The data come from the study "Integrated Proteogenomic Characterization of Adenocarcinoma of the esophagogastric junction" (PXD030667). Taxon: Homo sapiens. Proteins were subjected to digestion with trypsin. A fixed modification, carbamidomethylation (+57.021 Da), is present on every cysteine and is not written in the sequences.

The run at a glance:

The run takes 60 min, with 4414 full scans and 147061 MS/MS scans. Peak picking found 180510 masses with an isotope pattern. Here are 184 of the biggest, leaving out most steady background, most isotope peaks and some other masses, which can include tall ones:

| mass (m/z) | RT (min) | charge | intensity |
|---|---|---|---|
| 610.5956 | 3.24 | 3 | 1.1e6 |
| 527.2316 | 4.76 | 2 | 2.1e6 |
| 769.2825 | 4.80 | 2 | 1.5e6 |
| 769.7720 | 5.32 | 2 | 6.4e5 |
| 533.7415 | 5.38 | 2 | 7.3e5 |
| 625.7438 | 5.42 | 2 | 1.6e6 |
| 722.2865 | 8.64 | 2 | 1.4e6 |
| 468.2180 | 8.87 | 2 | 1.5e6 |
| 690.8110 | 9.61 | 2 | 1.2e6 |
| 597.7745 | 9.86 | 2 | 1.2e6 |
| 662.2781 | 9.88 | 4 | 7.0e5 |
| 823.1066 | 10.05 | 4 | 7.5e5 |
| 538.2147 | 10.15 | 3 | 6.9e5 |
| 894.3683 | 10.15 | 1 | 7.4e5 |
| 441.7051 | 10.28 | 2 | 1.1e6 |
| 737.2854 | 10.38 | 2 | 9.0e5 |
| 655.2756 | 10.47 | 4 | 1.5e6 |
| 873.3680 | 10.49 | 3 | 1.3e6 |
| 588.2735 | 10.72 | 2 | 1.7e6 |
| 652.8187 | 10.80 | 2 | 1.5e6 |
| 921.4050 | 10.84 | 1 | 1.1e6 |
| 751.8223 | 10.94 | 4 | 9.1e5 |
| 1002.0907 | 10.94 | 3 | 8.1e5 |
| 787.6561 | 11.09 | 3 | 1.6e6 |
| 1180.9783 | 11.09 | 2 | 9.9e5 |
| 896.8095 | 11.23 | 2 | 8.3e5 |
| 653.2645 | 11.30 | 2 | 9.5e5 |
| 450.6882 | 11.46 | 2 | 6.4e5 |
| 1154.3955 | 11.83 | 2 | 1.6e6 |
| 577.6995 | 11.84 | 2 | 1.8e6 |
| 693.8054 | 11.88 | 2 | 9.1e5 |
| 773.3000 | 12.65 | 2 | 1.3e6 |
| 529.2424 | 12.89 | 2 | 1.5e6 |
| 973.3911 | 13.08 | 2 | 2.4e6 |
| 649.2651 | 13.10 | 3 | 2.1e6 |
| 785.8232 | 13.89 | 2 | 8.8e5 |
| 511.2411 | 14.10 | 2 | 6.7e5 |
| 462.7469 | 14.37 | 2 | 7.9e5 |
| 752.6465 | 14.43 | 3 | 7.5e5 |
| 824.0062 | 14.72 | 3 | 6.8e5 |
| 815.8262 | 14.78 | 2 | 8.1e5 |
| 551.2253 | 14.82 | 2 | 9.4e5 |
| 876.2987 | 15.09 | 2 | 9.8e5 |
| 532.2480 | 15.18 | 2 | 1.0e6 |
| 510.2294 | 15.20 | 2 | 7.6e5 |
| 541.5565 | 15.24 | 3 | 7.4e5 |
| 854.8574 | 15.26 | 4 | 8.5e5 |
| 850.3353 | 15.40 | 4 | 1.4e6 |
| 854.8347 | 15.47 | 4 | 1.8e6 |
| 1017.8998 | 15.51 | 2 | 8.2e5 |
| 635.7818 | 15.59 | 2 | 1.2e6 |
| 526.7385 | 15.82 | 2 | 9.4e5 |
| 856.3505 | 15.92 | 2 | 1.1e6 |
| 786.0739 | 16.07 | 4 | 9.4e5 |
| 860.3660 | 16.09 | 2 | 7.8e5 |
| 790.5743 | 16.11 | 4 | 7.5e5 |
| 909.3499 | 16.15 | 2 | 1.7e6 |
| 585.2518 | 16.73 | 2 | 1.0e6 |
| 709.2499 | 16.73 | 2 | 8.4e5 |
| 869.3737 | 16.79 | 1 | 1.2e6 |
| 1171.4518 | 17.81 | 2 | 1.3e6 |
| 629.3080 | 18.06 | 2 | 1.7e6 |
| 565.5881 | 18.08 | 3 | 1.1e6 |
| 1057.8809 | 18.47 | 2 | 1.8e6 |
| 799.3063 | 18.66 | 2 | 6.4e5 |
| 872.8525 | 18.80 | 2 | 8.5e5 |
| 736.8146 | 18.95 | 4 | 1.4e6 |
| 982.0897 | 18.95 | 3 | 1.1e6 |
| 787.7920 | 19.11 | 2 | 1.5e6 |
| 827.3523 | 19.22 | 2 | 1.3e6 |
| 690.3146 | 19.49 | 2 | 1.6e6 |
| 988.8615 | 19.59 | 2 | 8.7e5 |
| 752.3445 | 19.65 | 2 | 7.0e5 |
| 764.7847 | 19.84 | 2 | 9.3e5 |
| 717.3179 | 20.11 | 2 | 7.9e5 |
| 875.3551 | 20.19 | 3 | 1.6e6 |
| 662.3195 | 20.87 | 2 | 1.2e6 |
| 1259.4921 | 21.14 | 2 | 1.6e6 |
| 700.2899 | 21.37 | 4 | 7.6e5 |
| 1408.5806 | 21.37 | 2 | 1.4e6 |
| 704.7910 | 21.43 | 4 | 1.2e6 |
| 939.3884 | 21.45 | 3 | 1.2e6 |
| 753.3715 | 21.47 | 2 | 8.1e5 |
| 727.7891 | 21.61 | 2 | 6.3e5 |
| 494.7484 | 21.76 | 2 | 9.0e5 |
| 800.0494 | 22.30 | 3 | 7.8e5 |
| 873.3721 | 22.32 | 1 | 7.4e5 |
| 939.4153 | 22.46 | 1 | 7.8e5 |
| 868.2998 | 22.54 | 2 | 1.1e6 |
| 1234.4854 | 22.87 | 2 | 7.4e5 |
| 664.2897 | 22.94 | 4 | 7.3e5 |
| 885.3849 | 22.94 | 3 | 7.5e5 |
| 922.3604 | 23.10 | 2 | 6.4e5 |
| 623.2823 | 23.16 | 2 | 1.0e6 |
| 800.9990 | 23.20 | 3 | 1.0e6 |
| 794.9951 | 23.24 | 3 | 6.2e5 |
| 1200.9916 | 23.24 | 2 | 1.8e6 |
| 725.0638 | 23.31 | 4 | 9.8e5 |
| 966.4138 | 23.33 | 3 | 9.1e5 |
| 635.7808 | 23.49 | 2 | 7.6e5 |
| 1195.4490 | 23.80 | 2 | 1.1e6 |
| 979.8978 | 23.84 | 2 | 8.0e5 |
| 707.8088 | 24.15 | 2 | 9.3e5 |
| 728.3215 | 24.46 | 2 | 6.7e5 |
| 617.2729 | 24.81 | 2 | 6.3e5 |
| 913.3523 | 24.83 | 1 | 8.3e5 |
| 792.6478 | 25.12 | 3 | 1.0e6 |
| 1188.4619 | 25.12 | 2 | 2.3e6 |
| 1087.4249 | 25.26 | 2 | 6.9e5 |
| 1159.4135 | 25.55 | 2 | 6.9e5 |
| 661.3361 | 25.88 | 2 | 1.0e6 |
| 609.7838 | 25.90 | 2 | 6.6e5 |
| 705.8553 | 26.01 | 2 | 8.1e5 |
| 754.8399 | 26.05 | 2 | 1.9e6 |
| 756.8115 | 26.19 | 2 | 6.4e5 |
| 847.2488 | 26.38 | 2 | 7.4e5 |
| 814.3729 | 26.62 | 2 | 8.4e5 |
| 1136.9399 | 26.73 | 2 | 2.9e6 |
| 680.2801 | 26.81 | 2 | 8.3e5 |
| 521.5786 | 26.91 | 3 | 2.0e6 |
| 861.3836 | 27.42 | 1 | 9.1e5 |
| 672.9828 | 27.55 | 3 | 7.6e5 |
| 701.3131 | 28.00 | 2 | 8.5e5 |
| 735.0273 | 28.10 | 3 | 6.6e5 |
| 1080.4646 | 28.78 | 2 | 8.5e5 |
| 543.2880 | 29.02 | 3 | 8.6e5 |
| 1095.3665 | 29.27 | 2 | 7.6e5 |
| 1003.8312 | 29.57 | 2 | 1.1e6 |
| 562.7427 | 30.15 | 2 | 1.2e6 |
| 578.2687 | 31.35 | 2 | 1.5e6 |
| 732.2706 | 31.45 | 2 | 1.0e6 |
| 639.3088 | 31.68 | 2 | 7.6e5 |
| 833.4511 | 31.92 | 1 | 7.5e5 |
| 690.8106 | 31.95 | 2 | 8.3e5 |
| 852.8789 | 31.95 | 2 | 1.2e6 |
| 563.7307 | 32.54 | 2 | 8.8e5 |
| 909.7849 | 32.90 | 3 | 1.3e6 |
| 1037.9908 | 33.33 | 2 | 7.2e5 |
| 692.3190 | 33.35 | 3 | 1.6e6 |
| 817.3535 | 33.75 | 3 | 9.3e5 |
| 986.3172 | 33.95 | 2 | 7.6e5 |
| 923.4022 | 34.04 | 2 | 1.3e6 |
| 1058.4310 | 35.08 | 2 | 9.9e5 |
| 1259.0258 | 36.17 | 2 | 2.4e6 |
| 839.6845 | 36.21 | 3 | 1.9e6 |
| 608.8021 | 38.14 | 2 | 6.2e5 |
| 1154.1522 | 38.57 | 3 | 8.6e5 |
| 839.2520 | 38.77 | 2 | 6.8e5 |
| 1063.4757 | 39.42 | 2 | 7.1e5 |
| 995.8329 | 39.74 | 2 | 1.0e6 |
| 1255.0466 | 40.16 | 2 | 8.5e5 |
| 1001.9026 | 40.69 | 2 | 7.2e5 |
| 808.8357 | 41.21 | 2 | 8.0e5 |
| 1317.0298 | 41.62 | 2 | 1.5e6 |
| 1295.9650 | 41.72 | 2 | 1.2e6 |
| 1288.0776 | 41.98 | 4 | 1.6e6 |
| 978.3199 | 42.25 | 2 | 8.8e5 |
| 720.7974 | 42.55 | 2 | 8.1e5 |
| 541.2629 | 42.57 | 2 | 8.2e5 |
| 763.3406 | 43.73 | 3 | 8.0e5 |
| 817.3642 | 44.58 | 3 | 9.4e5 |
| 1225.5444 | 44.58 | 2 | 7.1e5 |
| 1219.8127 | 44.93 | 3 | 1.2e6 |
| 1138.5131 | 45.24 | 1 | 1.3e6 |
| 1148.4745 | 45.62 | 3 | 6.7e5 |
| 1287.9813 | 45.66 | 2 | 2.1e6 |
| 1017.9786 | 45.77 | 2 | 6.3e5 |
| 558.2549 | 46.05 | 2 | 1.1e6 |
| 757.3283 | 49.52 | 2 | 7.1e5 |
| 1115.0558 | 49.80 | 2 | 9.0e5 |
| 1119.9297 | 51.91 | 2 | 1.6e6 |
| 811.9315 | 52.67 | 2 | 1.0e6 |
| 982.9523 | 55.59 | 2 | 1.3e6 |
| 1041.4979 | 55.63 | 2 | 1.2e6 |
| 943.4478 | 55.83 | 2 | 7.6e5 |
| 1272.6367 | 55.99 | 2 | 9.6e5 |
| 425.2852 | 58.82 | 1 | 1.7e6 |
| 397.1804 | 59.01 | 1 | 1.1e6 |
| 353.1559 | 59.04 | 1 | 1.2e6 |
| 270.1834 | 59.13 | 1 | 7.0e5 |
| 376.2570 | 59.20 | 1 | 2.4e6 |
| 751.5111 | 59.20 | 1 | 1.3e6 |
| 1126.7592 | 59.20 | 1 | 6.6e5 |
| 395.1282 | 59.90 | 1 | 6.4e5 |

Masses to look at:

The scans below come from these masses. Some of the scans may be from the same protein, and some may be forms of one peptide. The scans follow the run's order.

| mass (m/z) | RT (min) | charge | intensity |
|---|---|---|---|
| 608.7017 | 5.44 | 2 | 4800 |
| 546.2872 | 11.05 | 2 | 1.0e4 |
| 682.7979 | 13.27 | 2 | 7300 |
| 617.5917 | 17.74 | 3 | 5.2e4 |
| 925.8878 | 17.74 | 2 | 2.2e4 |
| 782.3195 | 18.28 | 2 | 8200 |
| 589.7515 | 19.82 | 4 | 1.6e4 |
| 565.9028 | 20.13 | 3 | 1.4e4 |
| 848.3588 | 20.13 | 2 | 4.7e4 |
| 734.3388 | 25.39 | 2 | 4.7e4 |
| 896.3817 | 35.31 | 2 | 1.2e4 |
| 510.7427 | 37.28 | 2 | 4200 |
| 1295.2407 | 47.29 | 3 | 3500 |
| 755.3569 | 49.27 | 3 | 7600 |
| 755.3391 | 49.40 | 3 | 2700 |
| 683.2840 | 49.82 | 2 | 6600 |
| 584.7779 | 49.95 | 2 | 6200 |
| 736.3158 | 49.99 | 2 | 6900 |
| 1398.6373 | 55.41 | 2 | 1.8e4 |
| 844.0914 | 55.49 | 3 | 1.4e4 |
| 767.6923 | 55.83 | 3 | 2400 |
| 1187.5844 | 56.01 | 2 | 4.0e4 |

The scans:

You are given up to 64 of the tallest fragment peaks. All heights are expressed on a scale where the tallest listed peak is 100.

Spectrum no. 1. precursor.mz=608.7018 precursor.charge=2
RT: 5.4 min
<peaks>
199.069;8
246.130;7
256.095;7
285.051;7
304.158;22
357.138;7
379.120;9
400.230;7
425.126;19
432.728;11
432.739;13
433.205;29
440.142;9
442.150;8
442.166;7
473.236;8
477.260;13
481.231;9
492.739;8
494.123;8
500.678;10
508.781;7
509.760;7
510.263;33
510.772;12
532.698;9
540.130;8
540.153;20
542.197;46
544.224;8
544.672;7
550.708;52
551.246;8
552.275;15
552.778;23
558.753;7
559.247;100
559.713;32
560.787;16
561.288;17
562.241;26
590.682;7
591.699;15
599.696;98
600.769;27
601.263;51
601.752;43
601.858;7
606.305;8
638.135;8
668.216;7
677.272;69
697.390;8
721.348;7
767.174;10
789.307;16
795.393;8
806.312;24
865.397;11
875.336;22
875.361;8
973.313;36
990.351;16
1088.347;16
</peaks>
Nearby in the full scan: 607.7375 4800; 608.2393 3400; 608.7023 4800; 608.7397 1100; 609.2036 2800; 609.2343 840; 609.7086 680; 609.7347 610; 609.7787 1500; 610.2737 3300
Annotated peaks:
- y2, 304.158
- y3, 433.205
- b4-H3PO4, 442.150
- b4, 540.130
- y8(2+), 544.672
- precursor-H3PO4(2+), 559.713
- y4, 562.241
- precursor-H2O(2+), 599.696
- b5-NH3, 638.135
- y5, 677.272
- b6-NH3, 767.174
- y6, 806.312
- y7-H3PO4, 875.336
- y7, 973.313
- y8-H3PO4, 990.351
- y8, 1088.347
Top hit: QDS[Phospho]EDEEER (0.99)
Source protein: Polycomb group RING finger protein 6 (PCGF6, Q9BYE7)

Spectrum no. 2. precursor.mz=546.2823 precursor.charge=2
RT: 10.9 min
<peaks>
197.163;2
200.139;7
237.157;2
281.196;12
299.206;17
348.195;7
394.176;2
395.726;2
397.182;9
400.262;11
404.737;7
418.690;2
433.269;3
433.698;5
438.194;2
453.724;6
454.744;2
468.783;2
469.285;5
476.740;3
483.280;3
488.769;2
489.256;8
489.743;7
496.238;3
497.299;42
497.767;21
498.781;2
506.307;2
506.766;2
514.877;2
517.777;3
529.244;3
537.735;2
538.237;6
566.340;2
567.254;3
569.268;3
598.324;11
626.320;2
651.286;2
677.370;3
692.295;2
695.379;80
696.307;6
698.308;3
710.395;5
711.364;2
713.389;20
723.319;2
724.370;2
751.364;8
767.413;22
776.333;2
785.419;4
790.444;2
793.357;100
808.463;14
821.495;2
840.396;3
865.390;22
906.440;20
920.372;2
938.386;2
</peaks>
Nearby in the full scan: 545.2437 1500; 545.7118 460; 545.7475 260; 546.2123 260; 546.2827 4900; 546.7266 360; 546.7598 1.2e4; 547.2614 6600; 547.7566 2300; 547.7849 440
Annotated peaks:
- b3-H2O, 281.196
- b3, 299.206
- y6-H3PO4(2+), 348.195
- y6(2+), 397.182
- y3, 400.262
- y7-H3PO4(2+), 404.737
- y7(2+), 453.724
- y8-H3PO4(2+), 468.783
- y4-H3PO4, 469.285
- precursor-H3PO4(2+), 497.299
- y8(2+), 517.777
- y5-H3PO4, 598.324
- b6, 692.295
- y6-H3PO4, 695.379
- y5, 696.307
- y6-NH3, 776.333
- y6, 793.357
- y7-H3PO4, 808.463
- y7, 906.440
Top hit: GKLPES[Phospho]PKR (0.99)
Source protein: Nucleolar transcription factor 1 (UBTF, P17480)

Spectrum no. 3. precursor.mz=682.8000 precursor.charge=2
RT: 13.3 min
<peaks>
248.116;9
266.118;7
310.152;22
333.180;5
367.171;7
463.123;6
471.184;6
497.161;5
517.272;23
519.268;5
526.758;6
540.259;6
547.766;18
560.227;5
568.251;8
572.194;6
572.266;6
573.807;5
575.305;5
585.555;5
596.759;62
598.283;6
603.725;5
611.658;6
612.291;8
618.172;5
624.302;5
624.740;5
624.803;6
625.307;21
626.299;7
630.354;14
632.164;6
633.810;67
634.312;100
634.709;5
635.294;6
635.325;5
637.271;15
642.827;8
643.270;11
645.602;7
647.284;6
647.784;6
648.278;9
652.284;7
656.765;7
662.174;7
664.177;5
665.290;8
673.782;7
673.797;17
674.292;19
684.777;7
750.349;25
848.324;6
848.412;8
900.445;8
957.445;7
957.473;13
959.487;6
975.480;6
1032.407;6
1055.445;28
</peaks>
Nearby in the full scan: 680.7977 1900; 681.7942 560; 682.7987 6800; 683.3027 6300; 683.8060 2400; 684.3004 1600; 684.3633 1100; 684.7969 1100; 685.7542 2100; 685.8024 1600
Annotated peaks:
- b3, 310.152
- b4, 367.171
- y5, 517.272
- y11-H3PO4(2+), 547.766
- b11(2+), 560.227
- b6, 568.251
- y11(2+), 596.759
- y12-H3PO4(2+), 598.283
- y6, 630.354
- precursor-H3PO4(2+), 633.810
- precursor-H3PO4(2+) 13C, 634.312
- b7-H3PO4, 637.271
- y12(2+), 647.284
- y12(2+) 13C, 647.784
- precursor-H2O(2+), 673.797
- precursor-NH3(2+), 674.292
- b8-H3PO4, 750.349
- b8, 848.324
- y9-H3PO4, 900.445
- y10-H3PO4, 957.473
- b10, 1032.407
- y10, 1055.445
Top hit: ATHGSNS[Phospho]LPSSAR (0.85); else ATHGS[Phospho]NSLPSSAR (0.15)
Source protein: Disks large homolog 5 (DLG5, Q8TDM6)

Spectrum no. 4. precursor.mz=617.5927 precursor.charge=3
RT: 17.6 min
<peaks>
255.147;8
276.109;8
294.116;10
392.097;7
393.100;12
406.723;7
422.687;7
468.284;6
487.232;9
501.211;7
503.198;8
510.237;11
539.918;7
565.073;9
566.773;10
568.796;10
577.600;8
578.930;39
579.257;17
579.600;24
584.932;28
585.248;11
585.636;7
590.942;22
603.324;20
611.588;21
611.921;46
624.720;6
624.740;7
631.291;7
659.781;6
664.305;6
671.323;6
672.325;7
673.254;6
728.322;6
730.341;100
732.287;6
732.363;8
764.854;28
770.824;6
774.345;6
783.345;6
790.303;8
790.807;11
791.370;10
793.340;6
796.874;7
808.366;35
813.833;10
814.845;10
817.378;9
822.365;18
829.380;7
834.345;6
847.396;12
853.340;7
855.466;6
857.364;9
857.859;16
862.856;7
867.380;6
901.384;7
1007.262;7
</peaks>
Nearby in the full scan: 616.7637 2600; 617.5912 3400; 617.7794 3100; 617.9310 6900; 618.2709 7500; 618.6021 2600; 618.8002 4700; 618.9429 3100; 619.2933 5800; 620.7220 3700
Annotated peaks:
- y2-NH3, 255.147
- b3-H3PO4, 294.116
- b3, 392.097
- y12(3+), 487.232
- y9(2+), 566.773
- precursor-H3PO4(3+), 584.932
- y5, 603.324
- precursor-H2O(3+), 611.588
- precursor-NH3(3+), 611.921
- b10(2+), 624.720
- y10(2+), 631.291
- b12-H3PO4(2+), 659.781
- b11(2+), 673.254
- int. PTEERD, 728.322
- y12(2+), 730.341
- y6, 732.363
- y13-H3PO4(2+), 764.854
- b13(2+), 790.303
- b13(2+) 13C, 790.807
- y14-H3PO4(2+), 808.366
- y13(2+), 813.833
- y7-H2O, 829.380
- y7, 847.396
- y14(2+), 857.364
- y14(2+) 13C, 857.859
Top hit: HSS[Phospho]PTEERDEPAYPR (0.98)
Source protein: Isoform 2 of Mitogen-activated protein kinase kinase kinase 4 (MAP3K4, Q9Y6R4-2) (or a close relative)

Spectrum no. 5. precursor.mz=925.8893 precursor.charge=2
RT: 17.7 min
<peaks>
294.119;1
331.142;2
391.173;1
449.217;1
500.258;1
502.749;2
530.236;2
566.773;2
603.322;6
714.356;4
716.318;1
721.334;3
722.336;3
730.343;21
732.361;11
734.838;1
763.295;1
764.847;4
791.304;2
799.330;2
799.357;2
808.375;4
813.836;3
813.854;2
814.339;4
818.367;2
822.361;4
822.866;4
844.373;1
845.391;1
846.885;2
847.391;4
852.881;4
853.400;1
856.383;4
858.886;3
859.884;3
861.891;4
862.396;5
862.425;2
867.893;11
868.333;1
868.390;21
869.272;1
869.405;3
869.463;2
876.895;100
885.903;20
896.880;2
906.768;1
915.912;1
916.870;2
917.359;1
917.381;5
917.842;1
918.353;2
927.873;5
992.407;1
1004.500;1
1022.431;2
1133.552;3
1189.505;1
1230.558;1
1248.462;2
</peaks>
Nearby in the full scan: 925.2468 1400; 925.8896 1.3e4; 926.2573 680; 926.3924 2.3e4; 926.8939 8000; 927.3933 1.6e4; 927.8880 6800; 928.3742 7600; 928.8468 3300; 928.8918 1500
Same neutral mass as scan 4, in a different charge state and at about the same time. Shared peaks include scan 4's y5, y6, y7, y9(2+), y12(2+) and y13(2+).
Annotated peaks:
- b3-H3PO4, 294.119
- b4-H3PO4, 391.173
- y9(2+), 566.773
- y5, 603.322
- y6-H2O, 714.356
- y12-H2O(2+), 721.334
- y12(2+), 730.343
- y6, 732.361
- y13-H3PO4(2+), 764.847
- y14-H3PO4(2+), 808.375
- y13(2+), 813.836
- y13(2+) 13C, 814.339
- y7, 847.391
- precursor-H3PO4(2+), 876.895
- precursor-H2O(2+), 916.870
- precursor-NH3(2+), 917.381
- b10, 1248.462
Top hit: HSS[Phospho]PTEERDEPAYPR (0.95)
Source protein: Isoform 2 of Mitogen-activated protein kinase kinase kinase 4 (MAP3K4, Q9Y6R4-2) (or a close relative)

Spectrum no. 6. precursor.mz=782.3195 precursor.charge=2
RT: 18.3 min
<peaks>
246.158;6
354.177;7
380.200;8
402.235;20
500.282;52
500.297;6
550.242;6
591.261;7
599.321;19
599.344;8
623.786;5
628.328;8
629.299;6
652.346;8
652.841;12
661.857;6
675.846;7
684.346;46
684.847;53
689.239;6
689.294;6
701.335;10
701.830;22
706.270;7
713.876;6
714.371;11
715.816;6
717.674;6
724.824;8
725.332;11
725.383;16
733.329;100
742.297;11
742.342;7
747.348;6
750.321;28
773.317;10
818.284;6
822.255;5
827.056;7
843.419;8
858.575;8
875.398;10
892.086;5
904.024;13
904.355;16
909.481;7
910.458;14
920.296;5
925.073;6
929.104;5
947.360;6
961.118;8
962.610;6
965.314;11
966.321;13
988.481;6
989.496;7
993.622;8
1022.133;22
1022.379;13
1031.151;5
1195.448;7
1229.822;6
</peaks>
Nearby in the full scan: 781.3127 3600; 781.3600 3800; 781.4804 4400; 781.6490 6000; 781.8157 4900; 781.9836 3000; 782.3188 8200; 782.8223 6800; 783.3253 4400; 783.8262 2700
Annotated peaks:
- y2, 246.158
- int. PQQ, 354.177
- b5-H3PO4, 591.261
- y5, 599.321
- b5, 689.239
- precursor-H3PO4(2+), 733.329
- precursor-CH4SO(2+), 750.321
- precursor-H2O(2+), 773.317
- b6, 818.284
- y7, 875.398
- b7, 965.314
- b7 13C, 966.321
- y8, 988.481
Top hit: RAS[Phospho]T[Phospho]IEM[Oxidation]PQQAR (0.90)
Source protein: Phospholamban (PLN, P26678)

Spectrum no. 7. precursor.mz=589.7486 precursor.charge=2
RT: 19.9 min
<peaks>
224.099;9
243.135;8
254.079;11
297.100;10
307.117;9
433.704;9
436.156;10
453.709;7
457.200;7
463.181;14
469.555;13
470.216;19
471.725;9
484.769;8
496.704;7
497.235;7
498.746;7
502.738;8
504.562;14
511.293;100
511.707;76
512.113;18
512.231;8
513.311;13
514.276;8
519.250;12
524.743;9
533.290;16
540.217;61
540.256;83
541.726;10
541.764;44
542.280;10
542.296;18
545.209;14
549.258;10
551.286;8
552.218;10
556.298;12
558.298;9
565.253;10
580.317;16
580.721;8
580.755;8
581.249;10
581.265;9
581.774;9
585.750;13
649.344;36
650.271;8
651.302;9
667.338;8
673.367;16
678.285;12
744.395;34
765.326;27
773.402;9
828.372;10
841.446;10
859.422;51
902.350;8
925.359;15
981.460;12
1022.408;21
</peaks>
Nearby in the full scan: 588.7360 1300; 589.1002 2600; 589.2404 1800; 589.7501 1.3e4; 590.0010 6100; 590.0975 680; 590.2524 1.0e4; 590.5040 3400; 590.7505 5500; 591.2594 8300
Annotated peaks:
- y8(2+), 463.181
- y5, 511.293
- y9(2+), 511.707
- y10(2+), 540.217
- y6-H3PO4, 580.317
- y6, 678.285
- y7, 765.326
- y8, 925.359
- y10-H3PO4, 981.460
- y9, 1022.408
Top hit: VGPCSS[Phospho]PPAAR (0.98)
Source protein: Disks large homolog 5 (DLG5, Q8TDM6)

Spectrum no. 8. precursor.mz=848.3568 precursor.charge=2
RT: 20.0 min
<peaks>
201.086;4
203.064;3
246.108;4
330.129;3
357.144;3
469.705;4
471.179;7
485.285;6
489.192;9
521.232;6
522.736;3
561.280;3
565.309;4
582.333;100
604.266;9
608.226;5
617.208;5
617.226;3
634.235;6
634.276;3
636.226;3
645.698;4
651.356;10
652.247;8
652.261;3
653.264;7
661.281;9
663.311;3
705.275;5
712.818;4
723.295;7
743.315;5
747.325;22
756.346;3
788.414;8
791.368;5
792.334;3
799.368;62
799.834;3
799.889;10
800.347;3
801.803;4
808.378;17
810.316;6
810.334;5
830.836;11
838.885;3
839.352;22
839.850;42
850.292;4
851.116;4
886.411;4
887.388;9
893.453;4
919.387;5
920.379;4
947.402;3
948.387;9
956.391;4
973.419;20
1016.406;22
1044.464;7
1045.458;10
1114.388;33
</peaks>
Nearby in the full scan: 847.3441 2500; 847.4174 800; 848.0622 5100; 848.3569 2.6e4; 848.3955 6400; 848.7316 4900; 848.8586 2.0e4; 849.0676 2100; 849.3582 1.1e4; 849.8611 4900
Annotated peaks:
- b2, 203.064
- a3, 246.108
- b4-H2O, 357.144
- b5-H2O, 471.179
- y4, 485.285
- b5, 489.192
- y9(2+), 522.736
- y5-NH3, 565.309
- y5, 582.333
- y10(2+), 604.266
- b6-H2O, 634.235
- y6-H3PO4, 651.356
- b6, 652.261
- y11(2+), 661.281
- b7-H2O, 705.275
- b7, 723.295
- y13(2+), 747.325
- y7-H3PO4, 788.414
- precursor-H3PO4(2+), 799.368
- b8, 810.334
- precursor-H2O(2+), 839.352
- precursor-NH3(2+), 839.850
- a9, 919.387
- b9, 947.402
- y8-NH3, 956.391
- y8, 973.419
- b10-H3PO4, 1016.406
- y9, 1044.464
- b10, 1114.388
Top hit: SDATNYASHS[Phospho]PPVNR (0.98)
Source protein: AMSH-like protease (STAMBPL1, Q96FJ0)

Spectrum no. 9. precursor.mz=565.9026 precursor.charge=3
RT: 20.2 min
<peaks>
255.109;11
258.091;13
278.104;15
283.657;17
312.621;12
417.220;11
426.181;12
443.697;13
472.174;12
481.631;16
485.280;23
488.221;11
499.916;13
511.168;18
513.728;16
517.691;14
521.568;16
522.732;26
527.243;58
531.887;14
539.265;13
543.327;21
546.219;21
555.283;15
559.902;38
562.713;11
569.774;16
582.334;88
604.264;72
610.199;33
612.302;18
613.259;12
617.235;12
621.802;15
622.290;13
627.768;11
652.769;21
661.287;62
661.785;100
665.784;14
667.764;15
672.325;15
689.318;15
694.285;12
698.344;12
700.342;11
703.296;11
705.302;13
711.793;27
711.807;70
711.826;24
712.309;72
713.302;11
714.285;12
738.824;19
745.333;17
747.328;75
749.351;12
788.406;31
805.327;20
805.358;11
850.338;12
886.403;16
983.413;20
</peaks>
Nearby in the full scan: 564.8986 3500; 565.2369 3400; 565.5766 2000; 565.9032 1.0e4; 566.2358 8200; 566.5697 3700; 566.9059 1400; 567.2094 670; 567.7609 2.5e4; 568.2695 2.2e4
Same neutral mass as scan 8, at another charge and at about the same time. Recurring here: that scan's y4, y5, y9(2+), y10(2+), y11(2+) and y13(2+).
Annotated peaks:
- y7(2+), 443.697
- b5-NH3, 472.174
- y4, 485.280
- y9-H2O(2+), 513.728
- y9(2+), 522.732
- y10-H3PO4(2+), 555.283
- precursor-H2O(3+), 559.902
- y5, 582.334
- y10(2+), 604.264
- y11-H3PO4(2+), 612.302
- y11-NH3(2+), 652.769
- y11(2+), 661.287
- y11(2+) 13C, 661.785
- y13-H3PO4(2+), 698.344
- y12-NH3(2+), 703.296
- y12(2+), 711.807
- b14-H3PO4(2+), 712.309
- y13-NH3(2+), 738.824
- y13(2+), 747.328
- y7-H3PO4, 788.406
- y7, 886.403
Top hit: SDATNYASHS[Phospho]PPVNR (0.98)
Source protein: AMSH-like protease (STAMBPL1, Q96FJ0)

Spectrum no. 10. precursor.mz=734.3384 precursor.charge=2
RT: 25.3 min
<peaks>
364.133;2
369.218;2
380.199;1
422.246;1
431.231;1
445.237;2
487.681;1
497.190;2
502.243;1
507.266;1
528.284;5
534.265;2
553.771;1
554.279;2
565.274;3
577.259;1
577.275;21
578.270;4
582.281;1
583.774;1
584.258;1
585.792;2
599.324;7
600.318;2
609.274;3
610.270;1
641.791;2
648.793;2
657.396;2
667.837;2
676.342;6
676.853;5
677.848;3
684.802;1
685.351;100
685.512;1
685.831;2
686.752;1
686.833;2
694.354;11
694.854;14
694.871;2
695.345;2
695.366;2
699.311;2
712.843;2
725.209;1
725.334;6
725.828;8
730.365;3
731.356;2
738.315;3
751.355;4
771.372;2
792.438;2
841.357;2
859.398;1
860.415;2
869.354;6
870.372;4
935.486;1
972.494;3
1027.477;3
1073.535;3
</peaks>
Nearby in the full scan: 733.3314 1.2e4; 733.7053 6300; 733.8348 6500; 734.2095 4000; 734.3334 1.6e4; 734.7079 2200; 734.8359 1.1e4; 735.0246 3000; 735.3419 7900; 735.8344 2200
Annotated peaks:
- y5, 599.324
- b5, 609.274
- precursor-H3PO4(2+), 685.351
- precursor-H2O(2+), 725.334
- precursor-NH3(2+), 725.828
- y6, 730.365
- b6, 738.315
- b7-H3PO4, 771.372
- a7, 841.357
- y7, 859.398
- b7, 869.354
- y8, 972.494
- y9, 1073.535
Top hit: RAS[Phospho]TIEMPQQAR (0.85)
Source protein: Phospholamban (PLN, P26678)

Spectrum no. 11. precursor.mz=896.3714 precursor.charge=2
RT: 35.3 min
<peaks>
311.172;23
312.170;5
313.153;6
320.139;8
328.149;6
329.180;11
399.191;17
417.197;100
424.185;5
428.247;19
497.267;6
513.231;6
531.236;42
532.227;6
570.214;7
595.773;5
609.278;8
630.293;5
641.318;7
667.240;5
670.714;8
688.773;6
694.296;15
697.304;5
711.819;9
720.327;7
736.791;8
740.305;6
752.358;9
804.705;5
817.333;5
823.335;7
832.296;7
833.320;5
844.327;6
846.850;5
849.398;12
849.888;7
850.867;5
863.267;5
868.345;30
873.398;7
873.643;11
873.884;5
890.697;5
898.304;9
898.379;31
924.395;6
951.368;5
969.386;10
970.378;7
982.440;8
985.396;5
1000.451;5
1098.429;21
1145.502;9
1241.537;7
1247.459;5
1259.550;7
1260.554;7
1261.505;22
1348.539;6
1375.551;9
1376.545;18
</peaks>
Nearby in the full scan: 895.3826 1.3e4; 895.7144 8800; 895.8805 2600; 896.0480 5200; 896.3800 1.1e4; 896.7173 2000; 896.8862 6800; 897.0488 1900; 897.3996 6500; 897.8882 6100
Annotated peaks:
- b3-H2O, 311.172
- y3, 320.139
- int. PTE, 328.149
- b3, 329.180
- y4-H2O, 399.191
- y4, 417.197
- b4, 428.247
- b5-H2O, 497.267
- y5-H2O, 513.231
- y5, 531.236
- b7-H3PO4, 641.318
- y6, 694.296
- y7, 823.335
- b8, 868.345
- y8, 924.395
- b9-H2O, 951.368
- b9, 969.386
- b10-H3PO4, 1000.451
- b10, 1098.429
- b11, 1261.505
- b12, 1375.551
Top hit: ISQVSS[Phospho]GETEYNPTEA (0.60); else ISQVS[Phospho]SGETEYNPTEA (0.35)
Source protein: Neurobeachin-like protein 2 (NBEAL2, Q6ZNJ1)

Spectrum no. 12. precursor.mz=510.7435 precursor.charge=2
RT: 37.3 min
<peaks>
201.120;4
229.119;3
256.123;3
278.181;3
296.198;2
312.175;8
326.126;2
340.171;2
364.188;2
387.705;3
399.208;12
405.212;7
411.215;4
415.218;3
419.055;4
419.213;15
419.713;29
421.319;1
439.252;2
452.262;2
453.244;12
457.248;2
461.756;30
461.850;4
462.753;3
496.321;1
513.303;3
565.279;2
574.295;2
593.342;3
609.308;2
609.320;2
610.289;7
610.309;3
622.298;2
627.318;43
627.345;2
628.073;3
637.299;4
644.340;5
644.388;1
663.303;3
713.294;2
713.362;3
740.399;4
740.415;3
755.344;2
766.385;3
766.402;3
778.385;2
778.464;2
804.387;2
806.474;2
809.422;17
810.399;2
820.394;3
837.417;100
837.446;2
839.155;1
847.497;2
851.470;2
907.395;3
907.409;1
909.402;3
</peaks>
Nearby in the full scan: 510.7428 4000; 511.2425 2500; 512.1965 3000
Annotated peaks:
- b3-H3PO4, 296.198
- y2, 312.175
- y3, 399.208
- y7-H3PO4(2+), 405.212
- precursor-H3PO4(2+), 461.756
- y5-H2O, 609.308
- y5-NH3, 610.289
- y5, 627.318
- y6, 740.399
- y7-H3PO4, 809.422
- y7, 907.409
Top hit: LS[Phospho]LDLSHR (0.99)
Source protein: Disks large homolog 5 (DLG5, Q8TDM6)

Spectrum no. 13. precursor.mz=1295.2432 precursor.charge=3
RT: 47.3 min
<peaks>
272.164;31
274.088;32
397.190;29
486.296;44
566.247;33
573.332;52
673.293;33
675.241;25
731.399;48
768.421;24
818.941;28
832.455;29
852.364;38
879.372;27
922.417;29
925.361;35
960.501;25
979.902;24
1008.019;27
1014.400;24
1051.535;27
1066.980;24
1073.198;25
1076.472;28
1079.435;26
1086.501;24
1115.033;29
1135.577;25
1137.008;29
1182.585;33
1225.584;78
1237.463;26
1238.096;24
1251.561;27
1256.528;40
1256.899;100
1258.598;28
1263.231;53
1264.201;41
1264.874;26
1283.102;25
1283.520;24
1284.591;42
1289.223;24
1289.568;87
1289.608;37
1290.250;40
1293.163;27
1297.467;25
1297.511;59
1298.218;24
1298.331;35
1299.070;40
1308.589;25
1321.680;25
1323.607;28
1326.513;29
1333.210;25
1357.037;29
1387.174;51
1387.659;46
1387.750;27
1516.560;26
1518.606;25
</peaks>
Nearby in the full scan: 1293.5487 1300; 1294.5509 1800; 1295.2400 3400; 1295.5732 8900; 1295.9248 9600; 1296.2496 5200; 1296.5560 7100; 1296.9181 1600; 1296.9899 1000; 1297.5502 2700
Annotated peaks:
- y2, 272.164
- y4, 486.296
- y5, 573.332
- y7, 731.399
- y8, 832.455
- y9, 960.501
- b18(2+), 979.902
- b10-H3PO4, 1014.400
- b20-NH3(2+), 1079.435
- y23(2+), 1225.584
- precursor-H2O(3+), 1289.223
- precursor-NH3(3+), 1289.568
- y24(2+), 1289.608
Top hit: GSVSHS[Phospho]ECSTPPQSPLNIDTLSSCSQSQTSASTLPR (0.20); else GSVS[Phospho]HSECSTPPQSPLNIDTLSSCSQSQTSASTLPR (0.20); else GSVSHSECST[Phospho]PPQSPLNIDTLSSCSQSQTSASTLPR (0.15); else GSVSHSECS[Phospho]TPPQSPLNIDTLSSCSQSQTSASTLPR (0.15)
Source protein: Disks large homolog 5 (DLG5, Q8TDM6), if the peptide is right

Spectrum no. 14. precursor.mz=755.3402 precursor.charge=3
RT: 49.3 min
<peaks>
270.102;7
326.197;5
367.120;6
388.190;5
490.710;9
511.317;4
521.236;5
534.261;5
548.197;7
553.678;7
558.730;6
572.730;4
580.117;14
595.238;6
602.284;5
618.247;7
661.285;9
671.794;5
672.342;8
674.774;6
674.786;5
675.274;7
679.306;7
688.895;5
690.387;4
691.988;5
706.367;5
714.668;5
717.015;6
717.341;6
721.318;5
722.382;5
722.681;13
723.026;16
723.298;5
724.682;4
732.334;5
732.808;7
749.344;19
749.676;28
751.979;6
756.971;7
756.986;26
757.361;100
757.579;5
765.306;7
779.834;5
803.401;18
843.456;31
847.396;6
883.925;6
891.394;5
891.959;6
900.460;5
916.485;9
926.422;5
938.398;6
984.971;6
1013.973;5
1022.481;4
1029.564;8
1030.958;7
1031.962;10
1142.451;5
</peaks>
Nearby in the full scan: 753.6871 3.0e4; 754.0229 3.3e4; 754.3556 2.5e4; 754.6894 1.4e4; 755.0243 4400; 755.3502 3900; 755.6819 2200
Annotated peaks:
- a2, 270.102
- b3-H3PO4, 367.120
- b4, 580.117
- b11(2+), 674.774
- b11(2+) 13C, 675.274
- y12(2+), 688.895
- precursor-H3PO4(3+), 722.681
- precursor-H2O(3+), 749.344
- precursor-NH3(3+), 749.676
- b13(2+), 779.834
- y7, 803.401
- y16-NH3(2+), 891.959
- y16(2+), 900.460
- y8, 916.485
- y9, 1029.564
Top hit: CHS[Phospho]DPPNPHLIIPTPEGFR (0.90)
Source protein: Isoform 2 of Mitogen-activated protein kinase kinase kinase 4 (MAP3K4, Q9Y6R4-2)

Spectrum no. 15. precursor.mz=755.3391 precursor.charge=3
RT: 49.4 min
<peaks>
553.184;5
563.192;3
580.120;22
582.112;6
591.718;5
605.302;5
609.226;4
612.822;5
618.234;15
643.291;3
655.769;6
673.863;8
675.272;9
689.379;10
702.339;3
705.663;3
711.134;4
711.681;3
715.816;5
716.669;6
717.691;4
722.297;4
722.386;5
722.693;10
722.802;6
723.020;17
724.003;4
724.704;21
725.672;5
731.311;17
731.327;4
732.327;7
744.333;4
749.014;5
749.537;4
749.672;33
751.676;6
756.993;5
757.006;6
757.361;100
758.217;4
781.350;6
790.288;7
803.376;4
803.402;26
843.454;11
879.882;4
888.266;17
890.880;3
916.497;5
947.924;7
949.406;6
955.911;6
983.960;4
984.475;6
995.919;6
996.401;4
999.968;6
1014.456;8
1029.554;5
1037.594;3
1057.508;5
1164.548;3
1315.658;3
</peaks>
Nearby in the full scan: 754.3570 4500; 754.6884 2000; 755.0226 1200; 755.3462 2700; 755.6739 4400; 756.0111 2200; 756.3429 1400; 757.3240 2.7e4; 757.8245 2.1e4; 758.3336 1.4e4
Annotated peaks:
- b9-NH3(2+), 553.184
- b4, 580.120
- y5, 605.302
- b10-H2O(2+), 609.226
- b10(2+), 618.234
- precursor-H3PO4(3+), 722.693
- b12-NH3(2+), 722.802
- precursor-NH3(3+), 749.672
- b7-H3PO4, 790.288
- y7, 803.402
- b7, 888.266
Top hit: CHS[Phospho]DPPNPHLIIPTPEGFR (0.90)
Source protein: Isoform 2 of Mitogen-activated protein kinase kinase kinase 4 (MAP3K4, Q9Y6R4-2)

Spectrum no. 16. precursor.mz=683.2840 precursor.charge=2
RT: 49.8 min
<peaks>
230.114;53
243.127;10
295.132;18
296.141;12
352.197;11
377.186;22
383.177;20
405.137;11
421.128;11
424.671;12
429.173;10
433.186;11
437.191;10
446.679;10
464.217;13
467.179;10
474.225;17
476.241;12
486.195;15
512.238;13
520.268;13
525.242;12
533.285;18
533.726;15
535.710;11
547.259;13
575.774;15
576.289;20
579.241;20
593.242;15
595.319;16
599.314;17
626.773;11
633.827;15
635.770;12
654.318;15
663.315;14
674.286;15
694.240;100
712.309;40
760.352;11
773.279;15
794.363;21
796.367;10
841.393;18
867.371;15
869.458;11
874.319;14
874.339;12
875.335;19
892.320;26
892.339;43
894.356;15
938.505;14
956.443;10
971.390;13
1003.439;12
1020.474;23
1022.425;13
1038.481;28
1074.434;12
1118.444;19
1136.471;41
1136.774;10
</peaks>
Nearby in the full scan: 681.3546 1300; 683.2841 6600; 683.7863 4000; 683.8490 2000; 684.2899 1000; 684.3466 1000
Annotated peaks:
- y2, 230.114
- y3, 377.186
- y4, 474.225
- y6-H2O, 654.318
- precursor-H2O(2+), 674.286
- b6, 694.240
- b7-H2O, 773.279
- b8-H3PO4, 794.363
- b8-H2O, 874.339
- b8-NH3, 875.335
- b8, 892.339
- b9-H2O, 971.390
- b10-H3PO4, 1038.481
- b10-H2O, 1118.444
- b10, 1136.471
Top hit: S[Phospho]PSLDNPTPFPN (0.45); else SPS[Phospho]LDNPTPFPN (0.05)
Source protein: Interferon regulatory factor 3 (IRF3, Q14653), if the peptide is right

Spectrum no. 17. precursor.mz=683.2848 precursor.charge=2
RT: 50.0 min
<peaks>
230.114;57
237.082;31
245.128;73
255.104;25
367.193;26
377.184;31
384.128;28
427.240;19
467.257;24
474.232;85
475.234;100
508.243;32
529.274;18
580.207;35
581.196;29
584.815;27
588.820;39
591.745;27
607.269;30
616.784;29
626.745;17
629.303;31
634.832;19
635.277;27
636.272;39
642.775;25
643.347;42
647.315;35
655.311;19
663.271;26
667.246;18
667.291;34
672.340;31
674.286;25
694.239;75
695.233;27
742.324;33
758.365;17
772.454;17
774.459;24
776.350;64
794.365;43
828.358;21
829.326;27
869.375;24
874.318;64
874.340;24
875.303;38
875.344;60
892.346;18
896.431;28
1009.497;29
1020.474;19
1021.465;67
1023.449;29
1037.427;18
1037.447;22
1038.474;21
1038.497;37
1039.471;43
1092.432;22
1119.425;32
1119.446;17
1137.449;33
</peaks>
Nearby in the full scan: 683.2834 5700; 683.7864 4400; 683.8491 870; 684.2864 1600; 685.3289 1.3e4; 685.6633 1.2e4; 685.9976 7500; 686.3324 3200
Annotated peaks:
- y2, 230.114
- b4-H3PO4, 367.193
- y3, 377.184
- y4, 474.232
- b5, 580.207
- y6-NH3, 655.311
- y6, 672.340
- precursor-H2O(2+), 674.286
- b6, 694.239
- b8-H3PO4, 794.365
- b8-H2O, 874.340
- b8-NH3, 875.303
- b8, 892.346
- b10-H3PO4, 1038.497
- b10-NH3, 1119.446
Top hit: S[Phospho]PSLDNPTPFPN (0.70); else SPS[Phospho]LDNPTPFPN (0.30)
Source protein: Interferon regulatory factor 3 (IRF3, Q14653)

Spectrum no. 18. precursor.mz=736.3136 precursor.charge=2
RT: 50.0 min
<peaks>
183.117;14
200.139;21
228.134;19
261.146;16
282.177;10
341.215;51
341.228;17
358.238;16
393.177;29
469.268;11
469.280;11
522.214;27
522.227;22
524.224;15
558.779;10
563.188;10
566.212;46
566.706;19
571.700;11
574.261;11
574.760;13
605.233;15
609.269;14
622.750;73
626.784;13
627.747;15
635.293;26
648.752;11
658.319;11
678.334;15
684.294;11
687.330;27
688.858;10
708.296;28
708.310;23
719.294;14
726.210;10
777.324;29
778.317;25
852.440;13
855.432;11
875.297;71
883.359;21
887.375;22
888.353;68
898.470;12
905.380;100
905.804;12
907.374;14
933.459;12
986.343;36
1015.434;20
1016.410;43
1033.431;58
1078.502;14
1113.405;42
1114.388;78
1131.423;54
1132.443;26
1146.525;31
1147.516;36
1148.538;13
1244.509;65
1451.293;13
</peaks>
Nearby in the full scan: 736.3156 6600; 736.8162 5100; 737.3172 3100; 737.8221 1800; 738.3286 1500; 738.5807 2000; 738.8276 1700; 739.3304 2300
Annotated peaks:
- a2, 200.139
- b2, 228.134
- b3, 341.215
- y3, 393.177
- b4, 469.280
- y4, 522.227
- y8(2+), 566.212
- y9(2+), 622.750
- precursor-H3PO4(2+), 687.330
- y5, 708.296
- y6-H3PO4, 777.324
- b7-H3PO4, 852.440
- y6, 875.297
- y7-H3PO4, 905.380
- y7-NH3, 986.343
- y8-H3PO4, 1033.431
- y8-H2O, 1113.405
- y8-NH3, 1114.388
- y8, 1131.423
- y9-H3PO4, 1146.525
- y9, 1244.509
Top hit: NLLQQS[Phospho]WEDMK (0.99)
Source protein: Disks large homolog 5 (DLG5, Q8TDM6)

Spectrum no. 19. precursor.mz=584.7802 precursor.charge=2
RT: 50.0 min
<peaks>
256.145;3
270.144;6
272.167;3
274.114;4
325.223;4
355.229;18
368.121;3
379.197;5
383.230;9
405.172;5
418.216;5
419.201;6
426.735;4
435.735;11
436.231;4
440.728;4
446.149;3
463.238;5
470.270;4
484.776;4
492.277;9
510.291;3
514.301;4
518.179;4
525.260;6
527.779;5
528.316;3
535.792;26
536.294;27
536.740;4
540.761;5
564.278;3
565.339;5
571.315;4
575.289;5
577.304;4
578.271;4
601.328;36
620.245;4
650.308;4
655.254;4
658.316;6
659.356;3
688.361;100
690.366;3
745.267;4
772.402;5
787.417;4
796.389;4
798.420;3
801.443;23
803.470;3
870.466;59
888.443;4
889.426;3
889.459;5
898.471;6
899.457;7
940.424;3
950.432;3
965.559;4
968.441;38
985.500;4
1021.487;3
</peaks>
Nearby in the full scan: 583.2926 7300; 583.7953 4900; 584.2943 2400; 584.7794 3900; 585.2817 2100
Annotated peaks:
- b3-H3PO4, 270.144
- y2, 272.167
- b3, 368.121
- b4-H3PO4, 383.230
- y8-H3PO4(2+), 435.735
- y9-H3PO4(2+), 492.277
- y4, 514.301
- precursor-H3PO4(2+), 535.792
- precursor-H3PO4(2+) 13C, 536.294
- y5, 601.328
- y6, 688.361
- y7, 801.443
- y8-H3PO4, 870.466
- y8-H2O, 950.432
- y8, 968.441
Top hit: SIS[Phospho]LSSLEPR (0.99)
Source protein: Neurobeachin-like protein 2 (NBEAL2, Q6ZNJ1)

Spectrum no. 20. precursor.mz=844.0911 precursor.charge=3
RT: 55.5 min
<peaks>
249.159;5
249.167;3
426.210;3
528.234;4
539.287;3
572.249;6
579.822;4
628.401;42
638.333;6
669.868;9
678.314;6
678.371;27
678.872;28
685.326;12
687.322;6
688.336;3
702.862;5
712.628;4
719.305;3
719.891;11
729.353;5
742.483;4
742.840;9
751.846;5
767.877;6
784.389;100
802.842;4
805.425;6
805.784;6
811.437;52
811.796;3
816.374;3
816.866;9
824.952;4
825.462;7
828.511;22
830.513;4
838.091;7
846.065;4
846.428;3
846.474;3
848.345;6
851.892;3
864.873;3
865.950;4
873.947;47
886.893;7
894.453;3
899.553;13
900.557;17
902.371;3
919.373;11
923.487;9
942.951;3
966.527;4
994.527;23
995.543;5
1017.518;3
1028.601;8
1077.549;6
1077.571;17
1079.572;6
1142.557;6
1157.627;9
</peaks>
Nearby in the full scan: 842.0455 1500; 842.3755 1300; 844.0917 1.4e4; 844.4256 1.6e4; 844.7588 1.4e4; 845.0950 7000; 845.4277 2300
Annotated peaks:
- b10-H3PO4(2+), 539.287
- y6, 628.401
- b12-H3PO4(2+), 638.333
- y13-NH3(2+), 669.868
- b12-H2O(2+), 678.314
- y13(2+), 678.371
- y13(2+) 13C, 678.872
- b6, 685.326
- b12(2+), 687.322
- b13-H3PO4(2+), 702.862
- y14-H3PO4(2+), 719.891
- b13-H2O(2+), 742.840
- b13(2+), 751.846
- b7, 784.389
- precursor-H3PO4(3+), 811.437
- b14(2+), 816.374
- y16-H3PO4(2+), 824.952
- y8, 828.511
- precursor-H2O(3+), 838.091
- b16-H3PO4(2+), 846.428
- b15(2+), 851.892
- y16(2+), 873.947
- b16-NH3(2+), 886.893
- y9, 899.553
- y17(2+), 923.487
- b17-H2O(2+), 942.951
- a9, 966.527
- b9, 994.527
- y10, 1028.601
- b10-H3PO4, 1077.571
- y11, 1157.627
Top hit: RDNLGEVPLT[Phospho]PTEEASLPLAVTK (0.90)
Source protein: Neurobeachin-like protein 2 (NBEAL2, Q6ZNJ1)

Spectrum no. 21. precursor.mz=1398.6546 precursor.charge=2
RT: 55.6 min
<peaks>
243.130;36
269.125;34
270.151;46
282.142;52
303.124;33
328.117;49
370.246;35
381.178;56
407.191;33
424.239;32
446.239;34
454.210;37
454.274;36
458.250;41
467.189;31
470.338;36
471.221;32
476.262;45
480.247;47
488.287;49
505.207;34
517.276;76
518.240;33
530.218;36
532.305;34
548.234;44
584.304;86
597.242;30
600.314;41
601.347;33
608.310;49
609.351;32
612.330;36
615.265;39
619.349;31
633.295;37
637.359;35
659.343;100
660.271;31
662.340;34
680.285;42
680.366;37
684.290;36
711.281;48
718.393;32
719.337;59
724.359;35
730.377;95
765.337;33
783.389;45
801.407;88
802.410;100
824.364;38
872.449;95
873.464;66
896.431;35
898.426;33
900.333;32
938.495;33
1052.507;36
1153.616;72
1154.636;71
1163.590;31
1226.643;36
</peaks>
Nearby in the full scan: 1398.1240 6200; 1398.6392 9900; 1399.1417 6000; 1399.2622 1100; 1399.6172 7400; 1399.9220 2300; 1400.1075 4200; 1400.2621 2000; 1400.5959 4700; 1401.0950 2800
Annotated peaks:
- y4, 446.239
- y5, 517.276
- b6-H2O, 584.304
- y7, 659.343
- y8, 730.377
- y9-H2O, 783.389
- y9, 801.407
- y9 13C, 802.410
- y10, 872.449
- y13, 1153.616
Top hit: VLNTSSLESATDEAGS[Phospho]PLAAAAAAAAAER at M+1 (0.70); else VLNTSS[Phospho]LESATDEAGSPLAAAAAAAAAER at M+1 (0.05); else VLNTS[Phospho]SLESATDEAGSPLAAAAAAAAAER at M+1 (0.05)
Source protein: Neurobeachin-like protein 2 (NBEAL2, Q6ZNJ1), if the peptide is right

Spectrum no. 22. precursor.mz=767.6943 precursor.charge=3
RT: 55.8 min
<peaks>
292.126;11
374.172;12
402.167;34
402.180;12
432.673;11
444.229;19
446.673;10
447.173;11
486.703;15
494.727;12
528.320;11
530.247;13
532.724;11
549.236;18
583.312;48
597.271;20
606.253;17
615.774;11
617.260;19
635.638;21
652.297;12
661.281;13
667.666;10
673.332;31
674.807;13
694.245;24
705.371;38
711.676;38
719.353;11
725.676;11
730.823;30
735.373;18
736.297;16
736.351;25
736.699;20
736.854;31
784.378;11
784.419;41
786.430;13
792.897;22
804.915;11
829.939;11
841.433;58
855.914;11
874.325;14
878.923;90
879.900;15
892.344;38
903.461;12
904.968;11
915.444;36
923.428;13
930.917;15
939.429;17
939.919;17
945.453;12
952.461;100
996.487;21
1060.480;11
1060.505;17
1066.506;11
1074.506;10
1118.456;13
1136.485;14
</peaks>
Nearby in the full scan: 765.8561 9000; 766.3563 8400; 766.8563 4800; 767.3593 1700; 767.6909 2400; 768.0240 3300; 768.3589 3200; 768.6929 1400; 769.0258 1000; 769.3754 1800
Annotated peaks:
- y11(2+), 583.312
- b6, 694.245
- y13(2+), 705.371
- y7, 784.419
- y8, 841.433
- b8-H2O, 874.325
- b8, 892.344
- b10-H2O, 1118.456
- b10, 1136.485
Top hit: S[Phospho]PSLDNPTPFPNLGPSENPLK (0.80); else SPS[Phospho]LDNPTPFPNLGPSENPLK (0.10)
Source protein: Interferon regulatory factor 3 (IRF3, Q14653)

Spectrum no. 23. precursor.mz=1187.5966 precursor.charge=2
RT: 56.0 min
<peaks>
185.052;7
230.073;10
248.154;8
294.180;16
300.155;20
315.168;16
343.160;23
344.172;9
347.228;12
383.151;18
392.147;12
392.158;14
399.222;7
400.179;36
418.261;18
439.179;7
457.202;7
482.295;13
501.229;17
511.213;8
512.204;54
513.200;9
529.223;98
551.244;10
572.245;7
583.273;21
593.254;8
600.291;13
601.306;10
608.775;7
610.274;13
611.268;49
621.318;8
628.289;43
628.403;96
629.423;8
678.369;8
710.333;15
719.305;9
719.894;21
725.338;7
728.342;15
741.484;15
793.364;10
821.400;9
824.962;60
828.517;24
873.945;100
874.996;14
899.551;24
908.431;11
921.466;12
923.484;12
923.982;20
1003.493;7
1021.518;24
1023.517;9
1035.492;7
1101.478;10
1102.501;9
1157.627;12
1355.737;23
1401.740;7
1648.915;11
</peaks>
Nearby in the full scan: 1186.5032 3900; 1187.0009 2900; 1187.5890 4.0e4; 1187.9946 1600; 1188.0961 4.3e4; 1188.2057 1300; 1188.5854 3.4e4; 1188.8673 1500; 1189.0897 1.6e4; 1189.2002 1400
Relative to scan 20, this peptide measures about 156.07 Da lighter. The peaks in common include that scan's y6, y8, y9, y11, y13(2+), y16(2+) and y17(2+).
Annotated peaks:
- int. LGE, 300.155
- a3, 315.168
- b3, 343.160
- y3, 347.228
- b4-NH3, 383.151
- int. PLT[Phospho], 392.158
- int. LGEV, 399.222
- b4, 400.179
- y4, 418.261
- int. PLAVT, 482.295
- a5, 501.229
- b5-H2O, 511.213
- b5-NH3, 512.204
- b5, 529.223
- b6-H2O, 610.274
- b6-NH3, 611.268
- b6, 628.289
- y6, 628.403
- y13(2+), 678.369
- y14-H3PO4(2+), 719.894
- b7, 725.338
- y7, 741.484
- b8-NH3, 821.400
- y16-H3PO4(2+), 824.962
- y8, 828.517
- y16(2+), 873.945
- y9, 899.551
- b9-H3PO4, 921.466
- y17(2+), 923.484
- y17(2+) 13C, 923.982
- y11, 1157.627
- y13, 1355.737
- y16-H3PO4, 1648.915
Top hit: DNLGEVPLT[Phospho]PTEEASLPLAVTK (0.99)
Source protein: Neurobeachin-like protein 2 (NBEAL2, Q6ZNJ1)

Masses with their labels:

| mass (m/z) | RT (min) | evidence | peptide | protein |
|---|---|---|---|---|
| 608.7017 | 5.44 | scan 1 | QDS[Phospho]EDEEER | PCGF6 |
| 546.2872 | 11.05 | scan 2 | GKLPES[Phospho]PKR | UBTF |
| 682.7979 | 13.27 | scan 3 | ATHGSNS[Phospho]LPSSAR (site uncertain) | DLG5 |
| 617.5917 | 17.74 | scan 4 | HSS[Phospho]PTEERDEPAYPR | MAP3K4 (or a close relative) |
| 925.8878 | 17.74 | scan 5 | HSS[Phospho]PTEERDEPAYPR | MAP3K4 (or a close relative) |
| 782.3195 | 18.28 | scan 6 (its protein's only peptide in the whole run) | RAS[Phospho]T[Phospho]IEM[Oxidation]PQQAR | PLN (rests on one peptide) |
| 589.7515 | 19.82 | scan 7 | VGPCSS[Phospho]PPAAR | DLG5 |
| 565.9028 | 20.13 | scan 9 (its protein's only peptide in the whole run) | SDATNYASHS[Phospho]PPVNR | STAMBPL1 (rests on one peptide) |
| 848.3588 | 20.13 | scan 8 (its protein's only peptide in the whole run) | SDATNYASHS[Phospho]PPVNR | STAMBPL1 (rests on one peptide) |
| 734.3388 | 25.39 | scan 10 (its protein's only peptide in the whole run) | RAS[Phospho]TIEMPQQAR | PLN (rests on one peptide) |
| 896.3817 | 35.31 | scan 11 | ISQVSS[Phospho]GETEYNPTEA (site uncertain) | NBEAL2 |
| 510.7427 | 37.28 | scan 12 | LS[Phospho]LDLSHR | DLG5 |
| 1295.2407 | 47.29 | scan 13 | GSVSHS[Phospho]ECSTPPQSPLNIDTLSSCSQSQTSASTLPR (only a guess) | DLG5, if the peptide is right |
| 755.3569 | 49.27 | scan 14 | CHS[Phospho]DPPNPHLIIPTPEGFR | MAP3K4 |
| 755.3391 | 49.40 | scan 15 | CHS[Phospho]DPPNPHLIIPTPEGFR | MAP3K4 |
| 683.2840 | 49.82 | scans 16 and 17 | S[Phospho]PSLDNPTPFPN (site uncertain) | IRF3 |
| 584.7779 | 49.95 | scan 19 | SIS[Phospho]LSSLEPR | NBEAL2 |
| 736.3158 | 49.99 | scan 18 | NLLQQS[Phospho]WEDMK | DLG5 |
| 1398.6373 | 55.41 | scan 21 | VLNTSSLESATDEAGS[Phospho]PLAAAAAAAAAER at M+1 (uncertain) | NBEAL2, if the peptide is right |
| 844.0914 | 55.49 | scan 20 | RDNLGEVPLT[Phospho]PTEEASLPLAVTK | NBEAL2 |
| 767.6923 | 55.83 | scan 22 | S[Phospho]PSLDNPTPFPNLGPSENPLK (site uncertain) | IRF3 |
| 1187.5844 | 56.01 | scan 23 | DNLGEVPLT[Phospho]PTEEASLPLAVTK | NBEAL2 |

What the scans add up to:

- Scans 3, 7, 12 and 18: 4 peptides of Disks large homolog 5 (DLG5, Q8TDM6). These scans cover residues 259-269, 1204-1214, 1231-1238 and 1248-1260 of its 1919 residues. Scan 13 may belong here too.
- Scans 4, 5, 14 and 15: 2 peptides of Isoform 2 of Mitogen-activated protein kinase kinase kinase 4 (MAP3K4, Q9Y6R4-2). These scans cover residues 1157-1175 and 1200-1214 of its 1558 residues. 1 of the peptides could also come from a close relative.
- Scans 11, 19, 20 and 23: 4 peptides of Neurobeachin-like protein 2 (NBEAL2, Q6ZNJ1). These scans cover residues 37-46, 1858-1880 and 2738-2753 of its 2754 residues. Scan 21 may belong here too.
- Scans 17 and 22: 2 peptides of Interferon regulatory factor 3 (IRF3, Q14653). These scans cover residues 173-193 of its 427 residues. Scan 16 may belong here too.